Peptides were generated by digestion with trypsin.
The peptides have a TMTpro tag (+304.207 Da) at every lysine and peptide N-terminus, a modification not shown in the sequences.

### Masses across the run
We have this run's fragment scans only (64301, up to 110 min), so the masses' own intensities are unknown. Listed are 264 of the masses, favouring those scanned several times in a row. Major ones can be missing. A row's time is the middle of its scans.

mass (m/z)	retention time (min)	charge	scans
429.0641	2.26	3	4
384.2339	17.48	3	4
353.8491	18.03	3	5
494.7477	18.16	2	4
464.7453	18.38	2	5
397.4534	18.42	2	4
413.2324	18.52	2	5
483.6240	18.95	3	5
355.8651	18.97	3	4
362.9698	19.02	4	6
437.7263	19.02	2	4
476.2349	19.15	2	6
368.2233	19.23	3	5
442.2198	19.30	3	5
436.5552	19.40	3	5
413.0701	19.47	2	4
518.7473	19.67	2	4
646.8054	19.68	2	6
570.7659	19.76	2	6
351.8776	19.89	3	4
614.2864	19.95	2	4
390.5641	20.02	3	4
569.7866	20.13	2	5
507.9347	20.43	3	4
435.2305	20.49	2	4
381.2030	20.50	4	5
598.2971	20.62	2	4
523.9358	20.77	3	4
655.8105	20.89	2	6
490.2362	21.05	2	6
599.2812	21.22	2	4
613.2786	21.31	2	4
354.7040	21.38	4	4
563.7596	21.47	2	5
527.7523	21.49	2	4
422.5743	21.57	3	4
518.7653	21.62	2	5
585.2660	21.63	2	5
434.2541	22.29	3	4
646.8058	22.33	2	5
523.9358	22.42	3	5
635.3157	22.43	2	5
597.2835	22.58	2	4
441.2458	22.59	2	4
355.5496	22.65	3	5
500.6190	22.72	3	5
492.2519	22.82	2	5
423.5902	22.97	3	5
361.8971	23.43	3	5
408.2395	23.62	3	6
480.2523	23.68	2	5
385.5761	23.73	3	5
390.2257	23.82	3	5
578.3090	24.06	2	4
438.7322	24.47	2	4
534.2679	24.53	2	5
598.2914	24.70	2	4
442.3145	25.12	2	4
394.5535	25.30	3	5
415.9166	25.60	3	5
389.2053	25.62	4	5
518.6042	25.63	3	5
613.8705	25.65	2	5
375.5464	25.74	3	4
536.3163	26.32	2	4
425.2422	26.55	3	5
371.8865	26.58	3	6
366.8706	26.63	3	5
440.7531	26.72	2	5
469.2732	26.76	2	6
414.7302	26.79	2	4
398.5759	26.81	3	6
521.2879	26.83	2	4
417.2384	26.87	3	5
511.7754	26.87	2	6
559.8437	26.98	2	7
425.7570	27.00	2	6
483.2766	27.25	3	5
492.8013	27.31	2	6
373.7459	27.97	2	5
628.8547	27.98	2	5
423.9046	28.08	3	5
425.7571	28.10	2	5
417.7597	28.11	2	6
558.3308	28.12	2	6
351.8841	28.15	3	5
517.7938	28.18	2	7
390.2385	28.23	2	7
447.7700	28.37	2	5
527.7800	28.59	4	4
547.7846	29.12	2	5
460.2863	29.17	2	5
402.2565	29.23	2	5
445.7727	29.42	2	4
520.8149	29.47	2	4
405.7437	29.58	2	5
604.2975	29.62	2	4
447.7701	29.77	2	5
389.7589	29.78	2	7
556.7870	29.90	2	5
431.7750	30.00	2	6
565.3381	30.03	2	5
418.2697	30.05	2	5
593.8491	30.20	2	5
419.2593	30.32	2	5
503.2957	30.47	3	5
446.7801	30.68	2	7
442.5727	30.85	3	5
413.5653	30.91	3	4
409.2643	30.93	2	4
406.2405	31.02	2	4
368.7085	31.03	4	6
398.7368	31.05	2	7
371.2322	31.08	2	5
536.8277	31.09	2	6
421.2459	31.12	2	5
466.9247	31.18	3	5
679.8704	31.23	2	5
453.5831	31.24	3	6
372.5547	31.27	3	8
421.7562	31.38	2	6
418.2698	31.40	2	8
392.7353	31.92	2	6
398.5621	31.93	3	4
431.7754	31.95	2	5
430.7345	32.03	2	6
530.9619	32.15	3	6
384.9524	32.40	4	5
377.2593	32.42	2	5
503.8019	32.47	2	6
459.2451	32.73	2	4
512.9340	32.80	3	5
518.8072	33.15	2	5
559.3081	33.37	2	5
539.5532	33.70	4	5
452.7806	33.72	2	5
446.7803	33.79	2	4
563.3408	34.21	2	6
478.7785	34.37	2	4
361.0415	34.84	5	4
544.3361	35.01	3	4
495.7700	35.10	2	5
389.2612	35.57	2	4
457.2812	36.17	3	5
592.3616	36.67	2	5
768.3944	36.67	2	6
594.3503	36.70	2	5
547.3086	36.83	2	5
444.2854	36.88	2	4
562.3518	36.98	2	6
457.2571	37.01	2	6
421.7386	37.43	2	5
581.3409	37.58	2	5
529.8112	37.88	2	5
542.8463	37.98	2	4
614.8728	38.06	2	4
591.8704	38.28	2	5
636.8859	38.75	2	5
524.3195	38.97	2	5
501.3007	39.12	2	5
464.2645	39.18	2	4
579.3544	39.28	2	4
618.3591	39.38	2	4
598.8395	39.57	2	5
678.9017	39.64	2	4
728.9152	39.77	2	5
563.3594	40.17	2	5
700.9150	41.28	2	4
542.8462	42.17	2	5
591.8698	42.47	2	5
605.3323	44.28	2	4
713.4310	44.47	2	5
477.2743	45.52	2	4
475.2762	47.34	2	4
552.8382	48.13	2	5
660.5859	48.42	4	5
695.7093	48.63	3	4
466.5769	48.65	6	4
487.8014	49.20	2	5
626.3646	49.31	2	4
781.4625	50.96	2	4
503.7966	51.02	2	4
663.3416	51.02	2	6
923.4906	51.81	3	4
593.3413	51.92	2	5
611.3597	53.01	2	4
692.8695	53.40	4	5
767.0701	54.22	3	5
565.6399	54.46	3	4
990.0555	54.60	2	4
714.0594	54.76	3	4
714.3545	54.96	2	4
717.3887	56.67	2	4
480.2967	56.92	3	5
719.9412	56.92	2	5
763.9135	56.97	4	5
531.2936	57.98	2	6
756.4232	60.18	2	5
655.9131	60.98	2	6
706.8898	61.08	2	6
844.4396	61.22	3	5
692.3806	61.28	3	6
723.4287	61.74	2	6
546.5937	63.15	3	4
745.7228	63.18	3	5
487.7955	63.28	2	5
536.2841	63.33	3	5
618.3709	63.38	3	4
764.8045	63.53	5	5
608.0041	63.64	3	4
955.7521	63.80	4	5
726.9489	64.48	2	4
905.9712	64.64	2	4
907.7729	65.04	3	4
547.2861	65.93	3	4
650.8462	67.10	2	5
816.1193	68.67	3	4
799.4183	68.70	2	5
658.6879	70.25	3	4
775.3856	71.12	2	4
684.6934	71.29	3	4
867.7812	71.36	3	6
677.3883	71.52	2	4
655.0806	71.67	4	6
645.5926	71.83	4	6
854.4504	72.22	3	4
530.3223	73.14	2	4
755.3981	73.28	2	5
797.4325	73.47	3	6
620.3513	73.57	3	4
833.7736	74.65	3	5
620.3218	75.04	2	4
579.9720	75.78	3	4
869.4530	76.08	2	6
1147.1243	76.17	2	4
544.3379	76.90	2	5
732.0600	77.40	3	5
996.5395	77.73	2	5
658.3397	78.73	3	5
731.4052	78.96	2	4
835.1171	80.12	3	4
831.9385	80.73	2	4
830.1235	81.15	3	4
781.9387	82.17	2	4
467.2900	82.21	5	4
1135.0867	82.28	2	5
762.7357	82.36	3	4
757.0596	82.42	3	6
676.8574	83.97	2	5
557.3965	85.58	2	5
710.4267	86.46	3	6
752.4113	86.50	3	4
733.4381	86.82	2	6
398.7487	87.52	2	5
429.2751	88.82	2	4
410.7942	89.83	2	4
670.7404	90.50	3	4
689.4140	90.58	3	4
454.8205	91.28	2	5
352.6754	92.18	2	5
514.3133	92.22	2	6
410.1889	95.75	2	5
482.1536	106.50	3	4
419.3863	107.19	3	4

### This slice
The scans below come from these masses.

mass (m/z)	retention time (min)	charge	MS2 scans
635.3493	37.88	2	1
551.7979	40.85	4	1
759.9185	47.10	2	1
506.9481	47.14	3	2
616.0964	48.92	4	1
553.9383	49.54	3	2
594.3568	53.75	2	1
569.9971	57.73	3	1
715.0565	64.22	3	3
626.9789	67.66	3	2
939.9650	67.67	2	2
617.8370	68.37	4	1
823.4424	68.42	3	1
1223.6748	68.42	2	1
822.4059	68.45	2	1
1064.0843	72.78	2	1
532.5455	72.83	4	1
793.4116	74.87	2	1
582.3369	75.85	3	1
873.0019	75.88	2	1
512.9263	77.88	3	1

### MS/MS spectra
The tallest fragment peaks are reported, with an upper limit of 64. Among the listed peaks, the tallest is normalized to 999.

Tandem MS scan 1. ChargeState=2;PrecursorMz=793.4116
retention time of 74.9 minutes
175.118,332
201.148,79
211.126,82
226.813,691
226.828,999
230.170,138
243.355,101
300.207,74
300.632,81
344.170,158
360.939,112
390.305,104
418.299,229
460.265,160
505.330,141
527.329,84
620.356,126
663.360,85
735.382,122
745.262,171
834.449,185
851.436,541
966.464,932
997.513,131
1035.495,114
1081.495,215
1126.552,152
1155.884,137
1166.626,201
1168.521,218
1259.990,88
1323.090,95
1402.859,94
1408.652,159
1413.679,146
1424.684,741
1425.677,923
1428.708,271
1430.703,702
Explained peaks:
mz,ion
175.118,y1
460.265,y3
851.436,y6
966.464,y7
1081.495,y8
1168.521,y9
418.299,b1
505.330,b2
620.356,b3
735.382,b4
834.449,b5
997.513,b6
1126.552,b7
344.170,y2-NH3
390.305,a1
Leading candidate: LSN(deam)DVYEVWR
Est. probability: 0.99
Alternatives: none in contention

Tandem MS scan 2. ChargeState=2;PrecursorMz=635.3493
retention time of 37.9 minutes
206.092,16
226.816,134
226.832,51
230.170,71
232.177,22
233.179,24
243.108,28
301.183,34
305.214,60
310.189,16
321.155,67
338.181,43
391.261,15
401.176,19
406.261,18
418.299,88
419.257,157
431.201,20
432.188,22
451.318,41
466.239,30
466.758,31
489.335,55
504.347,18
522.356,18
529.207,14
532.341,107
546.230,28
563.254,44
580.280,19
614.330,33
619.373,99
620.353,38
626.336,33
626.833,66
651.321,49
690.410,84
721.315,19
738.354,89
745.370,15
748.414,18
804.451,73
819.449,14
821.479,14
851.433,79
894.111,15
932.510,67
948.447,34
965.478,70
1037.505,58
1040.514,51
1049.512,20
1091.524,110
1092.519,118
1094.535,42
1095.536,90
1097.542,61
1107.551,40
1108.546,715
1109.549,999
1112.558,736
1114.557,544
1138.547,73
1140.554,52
Explained peaks:
mz,ion
338.181,y2
466.239,y3
580.280,y4
651.321,y5
738.354,y6
851.433,y7
419.257,b1
532.341,b2
619.373,b3
690.410,b4
804.451,b5
932.510,b6
321.155,y2-NH3
563.254,y4-NH3
721.315,y6-NH3
391.261,a1
504.347,a2
626.336,precursor-H2O++
626.833,precursor-NH3++
305.214,intact tag
Leading candidate: NISANQYR
Est. probability: 0.99
Alternatives: none in contention

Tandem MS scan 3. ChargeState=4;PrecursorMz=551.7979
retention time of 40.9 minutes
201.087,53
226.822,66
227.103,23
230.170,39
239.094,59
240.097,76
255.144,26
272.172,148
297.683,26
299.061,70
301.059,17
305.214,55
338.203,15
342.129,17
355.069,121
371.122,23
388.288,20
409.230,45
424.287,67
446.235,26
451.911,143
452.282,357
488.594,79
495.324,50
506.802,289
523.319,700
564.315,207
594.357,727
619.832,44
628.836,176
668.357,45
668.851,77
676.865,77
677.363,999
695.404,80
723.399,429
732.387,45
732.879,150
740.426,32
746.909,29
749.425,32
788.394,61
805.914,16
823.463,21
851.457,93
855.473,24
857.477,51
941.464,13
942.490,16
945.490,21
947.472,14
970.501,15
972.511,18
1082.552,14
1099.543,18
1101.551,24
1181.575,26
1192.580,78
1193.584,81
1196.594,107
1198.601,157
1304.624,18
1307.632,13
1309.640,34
Explained peaks:
mz,ion
272.172,y2
409.230,y3
506.802,y6++
338.203,y6+++
564.315,y7++
628.836,y8++
677.363,y9++
451.911,y9+++
805.914,y11++
452.282,b1
523.319,b2
594.357,b3
723.399,b4
851.457,b5
1192.580,b8
255.144,y2-NH3
619.832,y8-H2O++
668.357,y9-H2O++
668.851,y9-NH3++
732.387,y10-H2O++
732.879,y10-NH3++
424.287,a1
495.324,a2
695.404,a4
823.463,a5
201.087,int. AE
227.103,int. PE
342.129,int. PEN(deam)
945.490,int. PEN(deam)GKN
305.214,intact tag
1193.584,b8 iso1
Leading candidate: FAAEQPEN(deam)GKNHPR
Est. probability: 0.99
Alternatives: none in contention

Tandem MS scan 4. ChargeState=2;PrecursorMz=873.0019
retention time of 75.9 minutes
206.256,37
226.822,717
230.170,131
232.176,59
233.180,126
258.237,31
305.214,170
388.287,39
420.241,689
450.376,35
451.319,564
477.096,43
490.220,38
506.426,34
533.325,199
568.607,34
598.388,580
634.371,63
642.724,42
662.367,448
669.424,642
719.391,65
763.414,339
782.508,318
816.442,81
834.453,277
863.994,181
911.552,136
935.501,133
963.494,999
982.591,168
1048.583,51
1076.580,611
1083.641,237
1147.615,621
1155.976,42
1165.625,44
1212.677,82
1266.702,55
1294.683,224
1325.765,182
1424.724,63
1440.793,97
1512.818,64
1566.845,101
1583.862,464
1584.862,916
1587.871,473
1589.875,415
Explained peaks:
mz,ion
451.319,y1
598.388,y2
669.424,y3
782.508,y4
911.552,y5
982.591,y6
1083.641,y7
1212.677,y8
1325.765,y9
420.241,b1
533.325,b2
662.367,b3
763.414,b4
834.453,b5
963.494,b6
1076.580,b7
1147.615,b8
1294.683,b9
816.442,b5-H2O
634.371,a3
935.501,a6
1048.583,a7
863.994,precursor-H2O++
305.214,intact tag
Leading candidate: DLETAEIAFK
Est. probability: 0.99
Alternatives: none in contention

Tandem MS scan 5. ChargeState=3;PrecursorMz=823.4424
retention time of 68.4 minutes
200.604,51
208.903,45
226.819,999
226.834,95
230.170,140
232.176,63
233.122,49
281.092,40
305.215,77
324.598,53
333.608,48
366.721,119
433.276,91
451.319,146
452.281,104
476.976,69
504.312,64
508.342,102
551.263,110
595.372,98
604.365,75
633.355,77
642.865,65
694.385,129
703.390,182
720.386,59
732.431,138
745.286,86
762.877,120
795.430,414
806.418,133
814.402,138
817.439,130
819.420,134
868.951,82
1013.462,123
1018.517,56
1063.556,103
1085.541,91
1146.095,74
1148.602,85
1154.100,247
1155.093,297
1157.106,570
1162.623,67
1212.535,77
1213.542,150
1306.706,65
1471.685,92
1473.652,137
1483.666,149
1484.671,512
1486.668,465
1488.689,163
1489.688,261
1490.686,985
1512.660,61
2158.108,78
Explained peaks:
mz,ion
451.319,y1
508.342,y2
595.372,y3
732.431,y4
366.721,y4++
1306.706,y9
703.390,y10++
817.439,y12++
604.365,b3
1063.556,b8
1162.623,b9
694.385,y10-H2O++
305.215,intact tag
Leading candidate: GIEGSSLDVPENIVHSGK, carrying a sodium ion in place of a proton (+21.982 Da) at an undetermined site
Est. probability: 0.40
Alternatives: none in contention

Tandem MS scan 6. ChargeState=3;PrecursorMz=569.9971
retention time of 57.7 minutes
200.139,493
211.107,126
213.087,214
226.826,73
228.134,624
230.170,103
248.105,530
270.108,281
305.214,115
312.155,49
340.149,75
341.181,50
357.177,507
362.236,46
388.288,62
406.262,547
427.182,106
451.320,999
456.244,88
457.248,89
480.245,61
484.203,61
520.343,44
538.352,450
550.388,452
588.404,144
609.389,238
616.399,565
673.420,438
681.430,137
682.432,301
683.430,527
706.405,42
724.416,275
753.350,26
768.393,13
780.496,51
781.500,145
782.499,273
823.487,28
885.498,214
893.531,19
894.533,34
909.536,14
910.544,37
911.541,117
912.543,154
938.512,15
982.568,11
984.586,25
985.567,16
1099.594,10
Explained peaks:
mz,ion
451.320,y1
538.352,y2
609.389,y3
724.416,y4
823.487,y5
938.512,y6
406.262,b1
616.399,b3
673.420,b4
885.498,b6
1099.594,b8
520.343,y2-H2O
706.405,y4-H2O
588.404,a3
270.108,int. GPD
312.155,int. PDV
427.182,int. PDVD
480.245,int. PLGPD
305.214,intact tag
Leading candidate: TPLGPDVDASK
Est. probability: 0.99
Alternatives: none in contention

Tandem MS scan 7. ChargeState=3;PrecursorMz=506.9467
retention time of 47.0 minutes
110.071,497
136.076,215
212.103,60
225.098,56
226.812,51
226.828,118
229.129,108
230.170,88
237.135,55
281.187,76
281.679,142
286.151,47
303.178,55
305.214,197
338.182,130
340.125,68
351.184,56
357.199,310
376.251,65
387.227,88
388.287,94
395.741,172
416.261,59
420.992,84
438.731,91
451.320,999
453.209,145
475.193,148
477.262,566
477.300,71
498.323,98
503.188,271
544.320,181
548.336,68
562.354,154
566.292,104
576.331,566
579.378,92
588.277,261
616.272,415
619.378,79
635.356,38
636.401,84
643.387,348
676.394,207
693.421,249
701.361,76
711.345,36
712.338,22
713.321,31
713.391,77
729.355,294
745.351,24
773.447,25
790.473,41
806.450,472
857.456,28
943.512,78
Explained peaks:
mz,ion
303.178,y3
416.261,y4
544.320,y5
643.387,y6
806.450,y7
943.512,y8
477.262,b2
576.331,b3
713.391,b4
357.199,b4++
438.731,b5++
229.129,y2-NH3
286.151,y3-NH3
548.336,a3
237.135,int. VH
110.071,imm H
136.076,imm Y
305.214,intact tag
Leading candidate: GDVHYVQIGAR
Est. probability: 0.90
Alternatives: none in contention

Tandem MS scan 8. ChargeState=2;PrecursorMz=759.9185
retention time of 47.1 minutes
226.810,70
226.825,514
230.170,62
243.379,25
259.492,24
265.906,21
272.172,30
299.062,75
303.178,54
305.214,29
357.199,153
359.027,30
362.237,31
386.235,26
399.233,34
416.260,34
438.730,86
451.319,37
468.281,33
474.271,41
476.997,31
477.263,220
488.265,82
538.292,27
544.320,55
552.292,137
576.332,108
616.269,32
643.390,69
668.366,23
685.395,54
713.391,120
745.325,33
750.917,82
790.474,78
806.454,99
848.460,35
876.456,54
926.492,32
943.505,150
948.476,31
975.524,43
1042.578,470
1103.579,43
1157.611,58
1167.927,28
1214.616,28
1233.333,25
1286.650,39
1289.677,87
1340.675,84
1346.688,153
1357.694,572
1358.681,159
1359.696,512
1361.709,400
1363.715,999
The same neutral mass as scan 7, in a different charge state and at about the same time. The peaks in common include that scan's b4, b5++, y3, y4, y5, y6, y7 and y8.
Explained peaks:
mz,ion
303.178,y3
416.260,y4
544.320,y5
643.390,y6
806.454,y7
943.505,y8
1042.578,y9
1157.611,y10
362.237,b1
477.263,b2
576.332,b3
713.391,b4
876.456,b5
438.730,b5++
975.524,b6
488.265,b6++
1103.579,b7
552.292,b7++
399.233,y4-NH3
926.492,y8-NH3
685.395,a4
848.460,a5
750.917,precursor-H2O++
305.214,intact tag
Leading candidate: GDVHYVQIGAR
Est. probability: 0.99
Alternatives: none in contention

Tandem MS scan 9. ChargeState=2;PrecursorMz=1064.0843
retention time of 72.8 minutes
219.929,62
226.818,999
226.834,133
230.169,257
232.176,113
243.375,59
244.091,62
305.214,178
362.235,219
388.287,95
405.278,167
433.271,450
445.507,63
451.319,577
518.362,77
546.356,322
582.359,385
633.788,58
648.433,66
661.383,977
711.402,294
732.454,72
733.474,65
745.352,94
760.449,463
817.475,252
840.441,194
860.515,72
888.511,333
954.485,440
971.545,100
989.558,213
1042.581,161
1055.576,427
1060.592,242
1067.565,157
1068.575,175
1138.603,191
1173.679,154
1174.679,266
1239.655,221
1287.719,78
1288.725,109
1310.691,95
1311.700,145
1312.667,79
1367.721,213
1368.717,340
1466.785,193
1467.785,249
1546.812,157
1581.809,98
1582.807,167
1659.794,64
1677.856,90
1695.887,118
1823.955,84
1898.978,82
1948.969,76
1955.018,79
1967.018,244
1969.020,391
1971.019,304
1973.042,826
Explained peaks:
mz,ion
451.319,y1
582.359,y2
711.402,y3
840.441,y4
954.485,y5
1067.565,y6
1138.603,y7
1239.655,y8
1310.691,y9
1367.721,y10
1466.785,y11
1581.809,y12
362.235,b1
433.271,b2
546.356,b3
661.383,b4
760.449,b5
817.475,b6
888.511,b7
989.558,b8
1060.592,b9
1173.679,b10
1287.719,b11
1677.856,y13-NH3
971.545,b8-H2O
1042.581,b9-H2O
405.278,a2
518.362,a3
732.454,a5
860.515,a7
1055.576,precursor-NH3++
244.091,int. NE
305.214,intact tag
1068.575,y6 iso1
1288.725,b11 iso1
1311.700,y9 iso1
1368.717,y10 iso1
1467.785,y11 iso1
1582.807,y12 iso1
Leading candidate: GALDVGATAINEEMK
Est. probability: 0.99
Alternatives: none in contention

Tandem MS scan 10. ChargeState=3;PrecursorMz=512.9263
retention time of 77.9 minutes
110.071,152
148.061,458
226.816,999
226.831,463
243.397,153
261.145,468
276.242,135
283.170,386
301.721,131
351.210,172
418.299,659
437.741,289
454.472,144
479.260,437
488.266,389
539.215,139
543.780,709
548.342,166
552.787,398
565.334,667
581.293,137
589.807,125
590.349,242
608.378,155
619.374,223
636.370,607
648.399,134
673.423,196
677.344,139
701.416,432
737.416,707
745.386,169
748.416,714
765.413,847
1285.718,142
Explained peaks:
mz,ion
590.349,b3
737.416,b4
437.741,b5++
488.266,b6++
552.787,b7++
479.260,b6-H2O++
543.780,b7-H2O++
110.071,imm H
Leading candidate: EGVFHTEWLD
Est. probability: 0.95
Alternatives: none in contention

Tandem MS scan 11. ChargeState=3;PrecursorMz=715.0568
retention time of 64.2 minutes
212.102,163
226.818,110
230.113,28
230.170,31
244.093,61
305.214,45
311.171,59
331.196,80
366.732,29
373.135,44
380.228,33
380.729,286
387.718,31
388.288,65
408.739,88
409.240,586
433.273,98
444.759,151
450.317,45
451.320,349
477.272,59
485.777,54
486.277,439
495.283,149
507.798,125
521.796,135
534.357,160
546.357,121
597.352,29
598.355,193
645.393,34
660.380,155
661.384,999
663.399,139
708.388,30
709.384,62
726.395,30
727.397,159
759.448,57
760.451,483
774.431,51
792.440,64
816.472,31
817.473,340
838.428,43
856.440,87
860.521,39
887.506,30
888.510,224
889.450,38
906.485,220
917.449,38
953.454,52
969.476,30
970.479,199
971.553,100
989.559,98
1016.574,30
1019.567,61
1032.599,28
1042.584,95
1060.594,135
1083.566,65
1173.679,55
Compared with scan 9, this peptide measures about 15.99 Da heavier. Recurring here: that scan's b4, b5, b6, b7, b8, b9, b10 and y1. Moved by the same mass: scan 9's y2 to 598.355, y3 to 727.397, y4 to 856.440, y5 to 970.479, y6 to 1083.566.
Explained peaks:
mz,ion
451.320,y1
598.355,y2
727.397,y3
856.440,y4
970.479,y5
1083.566,y6
433.273,b2
546.357,b3
661.384,b4
760.451,b5
817.473,b6
888.510,b7
989.559,b8
1060.594,b9
1173.679,b10
534.357,y2-CH4SO
663.399,y3-CH4SO
792.440,y4-CH4SO
838.428,y4-H2O
906.485,y5-CH4SO
953.454,y5-NH3
1019.567,y6-CH4SO
971.553,b8-H2O
1042.584,b9-H2O
860.521,a7
1032.599,a9
709.384,precursor-NH3+++
212.102,int. GAT-H2O
230.113,int. GAT
244.093,int. NE
373.135,int. NEE
305.214,intact tag
Leading candidate: GALDVGATAINEEM(ox)K
Est. probability: 0.99
Alternatives: none in contention

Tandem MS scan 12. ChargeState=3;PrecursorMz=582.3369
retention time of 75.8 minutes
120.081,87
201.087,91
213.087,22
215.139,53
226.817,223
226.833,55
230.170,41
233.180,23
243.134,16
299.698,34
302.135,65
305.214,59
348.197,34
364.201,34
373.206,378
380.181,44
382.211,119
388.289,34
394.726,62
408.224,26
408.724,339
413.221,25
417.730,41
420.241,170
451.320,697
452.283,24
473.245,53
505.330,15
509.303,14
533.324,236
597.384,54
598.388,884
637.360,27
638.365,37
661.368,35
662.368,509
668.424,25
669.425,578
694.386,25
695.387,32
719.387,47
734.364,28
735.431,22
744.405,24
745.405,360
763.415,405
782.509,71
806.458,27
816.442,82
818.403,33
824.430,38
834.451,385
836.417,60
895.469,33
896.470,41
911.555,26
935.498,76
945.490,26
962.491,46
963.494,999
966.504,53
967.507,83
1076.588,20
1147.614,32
The same neutral mass as scan 4, at another charge and at about the same time. The peaks in common include scan 4's b6, b7, b8, y1, y2, y3, y4 and y5.
Explained peaks:
mz,ion
451.320,y1
598.388,y2
299.698,y2++
669.425,y3
782.509,y4
911.555,y5
420.241,b1
533.324,b2
662.368,b3
763.415,b4
834.451,b5
963.494,b6
1076.588,b7
1147.614,b8
745.405,b4-H2O
816.442,b5-H2O
945.490,b6-H2O
505.330,a2
806.458,a5
935.498,a6
201.087,int. AE
215.139,int. LE-CO
243.134,int. LE
302.135,int. ETA
120.081,imm F
305.214,intact tag
Leading candidate: DLETAEIAFK
Est. probability: 0.99
Alternatives: none in contention

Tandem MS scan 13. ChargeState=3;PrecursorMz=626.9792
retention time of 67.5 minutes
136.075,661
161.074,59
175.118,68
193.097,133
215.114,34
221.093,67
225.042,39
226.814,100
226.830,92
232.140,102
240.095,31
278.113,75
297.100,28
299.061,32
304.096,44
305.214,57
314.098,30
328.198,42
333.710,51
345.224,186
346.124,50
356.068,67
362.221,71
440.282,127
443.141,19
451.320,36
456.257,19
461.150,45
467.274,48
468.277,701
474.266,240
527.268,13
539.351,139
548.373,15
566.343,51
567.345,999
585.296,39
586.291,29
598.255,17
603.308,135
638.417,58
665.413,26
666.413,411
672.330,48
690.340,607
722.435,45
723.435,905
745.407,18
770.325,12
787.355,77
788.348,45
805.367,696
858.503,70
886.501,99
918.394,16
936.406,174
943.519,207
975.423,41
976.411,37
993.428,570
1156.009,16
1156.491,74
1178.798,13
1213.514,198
Explained peaks:
mz,ion
175.118,y1
232.140,y2
345.224,y3
474.266,y4
603.308,y5
690.340,y6
805.367,y7
936.406,y8
993.428,y9
1156.491,y10
1213.514,y11
468.277,b1
567.345,b2
666.413,b3
723.435,b4
886.501,b5
943.519,b6
215.114,y2-NH3
328.198,y3-NH3
456.257,y4-H2O
585.296,y5-H2O
672.330,y6-H2O
787.355,y7-H2O
788.348,y7-NH3
918.394,y8-H2O
975.423,y9-H2O
976.411,y9-NH3
598.255,y11-H2O++
440.282,a1
539.351,a2
638.417,a3
858.503,a5
193.097,int. GY-CO
221.093,int. GY
278.113,int. GYG
304.096,int. GMD
346.124,int. SEE
461.150,int. DSEE
136.075,imm Y
305.214,intact tag
Leading candidate: YVVGYGMDSEELGR
Est. probability: 0.50
Alternatives: YVVGYGMDSEEIGR (0.50)
The I/L forms fit the peaks equally well.

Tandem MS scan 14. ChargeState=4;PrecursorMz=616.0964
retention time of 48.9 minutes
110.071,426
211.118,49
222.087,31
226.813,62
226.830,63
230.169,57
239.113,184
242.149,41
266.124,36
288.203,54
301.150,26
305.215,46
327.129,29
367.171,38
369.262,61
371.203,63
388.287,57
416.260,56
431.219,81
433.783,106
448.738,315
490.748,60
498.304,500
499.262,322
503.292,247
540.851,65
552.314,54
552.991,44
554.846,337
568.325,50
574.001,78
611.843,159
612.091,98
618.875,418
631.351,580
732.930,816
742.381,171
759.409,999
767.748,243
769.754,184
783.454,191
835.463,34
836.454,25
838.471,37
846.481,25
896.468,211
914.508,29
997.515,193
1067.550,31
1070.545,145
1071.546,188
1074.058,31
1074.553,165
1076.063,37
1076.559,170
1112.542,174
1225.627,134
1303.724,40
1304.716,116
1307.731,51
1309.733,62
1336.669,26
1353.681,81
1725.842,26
Explained peaks:
mz,ion
288.203,y2
416.260,y3
503.292,y4
631.351,y5
759.409,y6
896.468,y7
448.738,y7++
997.515,y8
499.262,y8++
1112.542,y9
1225.627,y10
1353.681,y11
369.262,b1++
433.783,b2++
498.304,b3++
554.846,b4++
618.875,b5++
732.930,b7++
783.454,b8++
568.325,b9+++
742.381,y6-NH3
371.203,y6-H2O++
490.748,y8-NH3++
1336.669,y11-NH3
611.843,precursor-NH3++++
211.118,int. TH-CO
239.113,int. TH
242.149,int. IQ
266.124,int. HQ
367.171,int. THQ
110.071,imm H
305.215,intact tag
612.091,precursor-NH3++++ iso1
Leading candidate: KEEIQLDTHQQSQLR
Est. probability: 0.99
Alternatives: none in contention

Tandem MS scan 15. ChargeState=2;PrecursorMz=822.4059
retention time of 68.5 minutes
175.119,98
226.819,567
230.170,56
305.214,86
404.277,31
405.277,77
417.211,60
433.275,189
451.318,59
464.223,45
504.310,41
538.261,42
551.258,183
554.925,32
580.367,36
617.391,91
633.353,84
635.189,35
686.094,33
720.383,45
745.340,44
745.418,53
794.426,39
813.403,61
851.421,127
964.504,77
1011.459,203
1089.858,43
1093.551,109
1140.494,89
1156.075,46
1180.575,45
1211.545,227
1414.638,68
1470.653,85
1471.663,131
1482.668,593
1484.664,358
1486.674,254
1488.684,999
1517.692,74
Explained peaks:
mz,ion
175.119,y1
464.223,y4
551.258,y5
1011.459,y9
1140.494,y10
1211.545,y11
433.275,b1
504.310,b2
633.353,b3
720.383,b4
851.421,b5
964.504,b6
1093.551,b7
1180.575,b8
405.277,a1
813.403,precursor-H2O++
305.214,intact tag
Leading candidate: QAESMLESMASR
Est. probability: 0.99
Alternatives: none in contention

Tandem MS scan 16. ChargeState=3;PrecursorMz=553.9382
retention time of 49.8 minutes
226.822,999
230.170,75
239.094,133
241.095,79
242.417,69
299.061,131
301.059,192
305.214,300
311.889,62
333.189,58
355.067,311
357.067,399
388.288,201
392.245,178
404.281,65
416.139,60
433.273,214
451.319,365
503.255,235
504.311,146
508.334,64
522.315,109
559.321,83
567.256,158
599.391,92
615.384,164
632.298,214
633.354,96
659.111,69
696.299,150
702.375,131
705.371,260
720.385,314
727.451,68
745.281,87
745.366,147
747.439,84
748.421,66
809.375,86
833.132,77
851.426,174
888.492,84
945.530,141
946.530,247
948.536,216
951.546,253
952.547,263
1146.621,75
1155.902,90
Relative to scan 15, this peptide measures about 16.00 Da heavier. Recurring here: scan 15's b1, b2, b3, b4 and b5. Shifted by that mass: that scan's y5 to 567.256.
Explained peaks:
mz,ion
333.189,y3
567.256,y5
696.299,y6
809.375,y7
433.273,b1
504.311,b2
633.354,b3
720.385,b4
851.426,b5
503.255,y5-CH4SO
632.298,y6-CH4SO
702.375,b4-H2O
305.214,intact tag
Leading candidate: QAESMLESM(ox)ASR
Est. probability: 0.99
Alternatives: none in contention

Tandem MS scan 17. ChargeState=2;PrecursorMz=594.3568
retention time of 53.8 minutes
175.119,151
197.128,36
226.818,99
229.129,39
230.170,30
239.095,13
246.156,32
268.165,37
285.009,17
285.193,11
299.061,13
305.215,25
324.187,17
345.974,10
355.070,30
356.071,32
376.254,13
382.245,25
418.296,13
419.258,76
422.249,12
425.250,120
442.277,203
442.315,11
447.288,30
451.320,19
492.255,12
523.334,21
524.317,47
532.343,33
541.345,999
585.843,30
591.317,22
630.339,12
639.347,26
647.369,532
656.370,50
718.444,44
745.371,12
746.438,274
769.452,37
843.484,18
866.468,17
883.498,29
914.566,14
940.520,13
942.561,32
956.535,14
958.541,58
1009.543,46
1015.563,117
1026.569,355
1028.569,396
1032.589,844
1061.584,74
Explained peaks:
mz,ion
175.119,y1
246.156,y2
442.277,y4
541.345,y5
656.370,y6
769.452,y7
419.258,b1
532.343,b2
647.369,b3
746.438,b4
843.484,b5
942.561,b6
229.129,y2-NH3
425.250,y4-NH3
524.317,y5-NH3
639.347,y6-NH3
630.339,b3-NH3
718.444,a4
914.566,a6
585.843,precursor-NH3++
197.128,int. VP
268.165,int. PVA
305.215,intact tag
Leading candidate: NLDVPVAR
Est. probability: 0.99
Alternatives: none in contention

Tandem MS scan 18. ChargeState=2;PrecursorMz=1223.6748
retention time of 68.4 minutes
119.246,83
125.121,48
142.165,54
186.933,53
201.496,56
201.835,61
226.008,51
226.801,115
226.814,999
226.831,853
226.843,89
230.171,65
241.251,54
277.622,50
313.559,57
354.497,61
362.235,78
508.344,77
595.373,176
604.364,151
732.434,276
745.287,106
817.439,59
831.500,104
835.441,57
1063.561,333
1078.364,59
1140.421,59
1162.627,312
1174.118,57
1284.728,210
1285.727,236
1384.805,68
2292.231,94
Explained peaks:
mz,ion
508.344,y2
595.373,y3
732.434,y4
831.500,y5
1284.728,y9
362.235,b1
604.364,b3
835.441,b6
1063.561,b8
1162.627,b9
817.439,b6-H2O
1285.727,y9 iso1
Leading candidate: GIEGSSLDVPENIVHSGK
Est. probability: 0.99
Alternatives: none in contention

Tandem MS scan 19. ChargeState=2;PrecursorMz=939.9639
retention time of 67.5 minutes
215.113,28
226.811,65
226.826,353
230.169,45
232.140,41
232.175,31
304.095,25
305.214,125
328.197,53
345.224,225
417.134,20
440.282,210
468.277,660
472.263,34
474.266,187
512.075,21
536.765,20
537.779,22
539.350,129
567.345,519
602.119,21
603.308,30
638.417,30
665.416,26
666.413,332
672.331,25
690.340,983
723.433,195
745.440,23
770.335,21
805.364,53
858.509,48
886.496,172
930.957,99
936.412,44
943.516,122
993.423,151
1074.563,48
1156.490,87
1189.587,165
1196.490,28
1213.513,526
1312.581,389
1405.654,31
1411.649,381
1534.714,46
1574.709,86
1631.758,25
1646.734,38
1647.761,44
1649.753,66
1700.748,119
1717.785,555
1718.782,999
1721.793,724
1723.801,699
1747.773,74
Explained peaks:
mz,ion
232.140,y2
345.224,y3
474.266,y4
603.308,y5
690.340,y6
805.364,y7
936.412,y8
993.423,y9
1156.490,y10
1213.513,y11
1312.581,y12
1411.649,y13
468.277,b1
567.345,b2
666.413,b3
723.433,b4
886.496,b5
943.516,b6
1074.563,b7
1189.587,b8
1405.654,b10
1534.714,b11
215.113,y2-NH3
328.197,y3-NH3
672.331,y6-H2O
1196.490,y11-NH3
440.282,a1
539.350,a2
638.417,a3
930.957,precursor-H2O++
304.095,int. GMD
305.214,intact tag
Leading candidate: YVVGYGMDSEELGR
Est. probability: 0.50
Alternatives: YVVGYGMDSEEIGR (0.50)
The I/L forms fit the peaks equally well.

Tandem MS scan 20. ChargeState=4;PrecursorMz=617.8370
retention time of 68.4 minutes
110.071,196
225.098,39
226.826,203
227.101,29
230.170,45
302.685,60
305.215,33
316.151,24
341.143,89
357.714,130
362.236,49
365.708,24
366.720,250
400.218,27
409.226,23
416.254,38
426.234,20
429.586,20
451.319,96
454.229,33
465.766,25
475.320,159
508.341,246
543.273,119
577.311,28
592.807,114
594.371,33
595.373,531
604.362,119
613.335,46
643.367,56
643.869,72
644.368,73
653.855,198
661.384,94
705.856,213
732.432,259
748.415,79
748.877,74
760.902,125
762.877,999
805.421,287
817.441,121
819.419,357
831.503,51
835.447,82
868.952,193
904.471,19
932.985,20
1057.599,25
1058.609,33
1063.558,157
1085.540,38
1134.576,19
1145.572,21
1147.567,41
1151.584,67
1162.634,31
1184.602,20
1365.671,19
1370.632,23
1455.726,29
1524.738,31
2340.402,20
Relative to scan 18, the neutral mass is about 21.98 Da heavier. Recurring here: scan 18's b1, b3, b6, y2, y3, y4 and y5. Moved by the same mass: that scan's b8 to 1085.540, b9 to 1184.602.
Explained peaks:
mz,ion
451.319,y1
508.341,y2
595.373,y3
732.432,y4
366.720,y4++
831.503,y5
416.254,y5++
760.902,y11++
817.441,y12++
904.471,y14++
932.985,y15++
362.236,b1
475.320,b2
604.362,b3
661.384,b4
748.415,b5
835.447,b6
1085.540,b8
1184.602,b9
1524.738,b12
357.714,y4-H2O++
643.367,b4-H2O
613.335,precursor-H2O++++
225.098,int. HS
227.101,int. PE
341.143,int. PEN
454.229,int. PENI
110.071,imm H
305.215,intact tag
Leading candidate: GIEGSSLDVPENIVHSGK with a sodium ion in place of a proton (+21.982 Da) (unlocalised)
Est. probability: 0.90
Alternatives: none in contention

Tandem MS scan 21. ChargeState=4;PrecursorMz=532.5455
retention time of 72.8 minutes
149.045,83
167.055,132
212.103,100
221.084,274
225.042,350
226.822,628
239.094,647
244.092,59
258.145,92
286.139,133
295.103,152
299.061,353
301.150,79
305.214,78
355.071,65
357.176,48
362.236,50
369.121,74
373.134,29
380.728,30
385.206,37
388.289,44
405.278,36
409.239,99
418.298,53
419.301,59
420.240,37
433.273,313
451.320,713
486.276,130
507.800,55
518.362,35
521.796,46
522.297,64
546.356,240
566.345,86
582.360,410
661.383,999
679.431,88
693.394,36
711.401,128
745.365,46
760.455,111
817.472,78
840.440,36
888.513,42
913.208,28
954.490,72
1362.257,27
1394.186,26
The same neutral mass as scan 9, in a different charge state and at about the same time. Shared peaks include that scan's b5, b6, b7, y1, y2, y3, y4 and y5.
Explained peaks:
mz,ion
451.320,y1
582.360,y2
711.401,y3
840.440,y4
954.490,y5
362.236,b1
433.273,b2
546.356,b3
661.383,b4
760.455,b5
817.472,b6
888.513,b7
693.394,y3-H2O
405.278,a2
518.362,a3
244.092,int. NE
301.150,int. GATA
357.176,int. INE
373.134,int. NEE
385.206,int. LDVG
305.214,intact tag
Leading candidate: GALDVGATAINEEMK
Est. probability: 0.99
Alternatives: none in contention

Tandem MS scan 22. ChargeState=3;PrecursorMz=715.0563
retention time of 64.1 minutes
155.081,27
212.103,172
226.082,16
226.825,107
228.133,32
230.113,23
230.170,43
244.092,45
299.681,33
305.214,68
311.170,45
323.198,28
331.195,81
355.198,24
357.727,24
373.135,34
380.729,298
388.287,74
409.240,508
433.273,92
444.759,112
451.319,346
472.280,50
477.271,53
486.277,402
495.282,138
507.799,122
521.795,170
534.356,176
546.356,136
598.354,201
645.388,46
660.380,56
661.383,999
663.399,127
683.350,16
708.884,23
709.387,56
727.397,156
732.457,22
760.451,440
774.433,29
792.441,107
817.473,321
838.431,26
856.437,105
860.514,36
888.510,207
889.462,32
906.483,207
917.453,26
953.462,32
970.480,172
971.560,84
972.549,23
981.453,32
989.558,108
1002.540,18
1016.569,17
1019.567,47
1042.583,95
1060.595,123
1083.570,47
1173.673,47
The same precursor as scan 11 and at about the same time. The peaks in common include that scan's b9, b10, y1, y2, y3, y4, y5 and y6.
Explained peaks:
mz,ion
451.319,y1
598.354,y2
299.681,y2++
727.397,y3
856.437,y4
970.480,y5
1083.570,y6
433.273,b2
546.356,b3
661.383,b4
760.451,b5
817.473,b6
888.510,b7
989.558,b8
1060.595,b9
1173.673,b10
534.356,y2-CH4SO
663.399,y3-CH4SO
355.198,y3-H2O++
792.441,y4-CH4SO
838.431,y4-H2O
906.483,y5-CH4SO
953.462,y5-NH3
1019.567,y6-CH4SO
683.350,y10-H2O++
1042.583,b9-H2O
732.457,a5
860.514,a7
709.387,precursor-NH3+++
212.103,int. GAT-H2O
226.082,int. NE-H2O
228.133,int. IN
230.113,int. GAT
244.092,int. NE
373.135,int. NEE
305.214,intact tag
Leading candidate: GALDVGATAINEEM(ox)K
Est. probability: 0.99
Alternatives: none in contention

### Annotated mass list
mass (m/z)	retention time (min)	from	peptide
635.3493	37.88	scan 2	NISANQYR
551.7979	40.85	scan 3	FAAEQPEN(deam)GKNHPR
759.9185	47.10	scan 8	GDVHYVQIGAR
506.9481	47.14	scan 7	GDVHYVQIGAR
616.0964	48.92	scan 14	KEEIQLDTHQQSQLR
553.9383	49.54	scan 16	QAESMLESM(ox)ASR
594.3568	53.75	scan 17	NLDVPVAR
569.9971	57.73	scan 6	TPLGPDVDASK
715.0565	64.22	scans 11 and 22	GALDVGATAINEEM(ox)K
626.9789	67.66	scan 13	YVVGYGMDSEELGR (I or L uncertain)
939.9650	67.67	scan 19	YVVGYGMDSEELGR (I or L uncertain)
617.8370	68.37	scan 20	GIEGSSLDVPENIVHSGK and a sodium ion in place of a proton (+21.982 Da), position not fixed by the fragments
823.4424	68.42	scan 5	GIEGSSLDVPENIVHSGK and a sodium ion in place of a proton (+21.982 Da), position not fixed by the fragments (only a guess)
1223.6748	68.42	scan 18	GIEGSSLDVPENIVHSGK
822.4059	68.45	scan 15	QAESMLESMASR
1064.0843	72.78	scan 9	GALDVGATAINEEMK
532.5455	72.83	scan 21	GALDVGATAINEEMK
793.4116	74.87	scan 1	LSN(deam)DVYEVWR
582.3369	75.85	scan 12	DLETAEIAFK
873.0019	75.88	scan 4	DLETAEIAFK
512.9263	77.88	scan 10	EGVFHTEWLD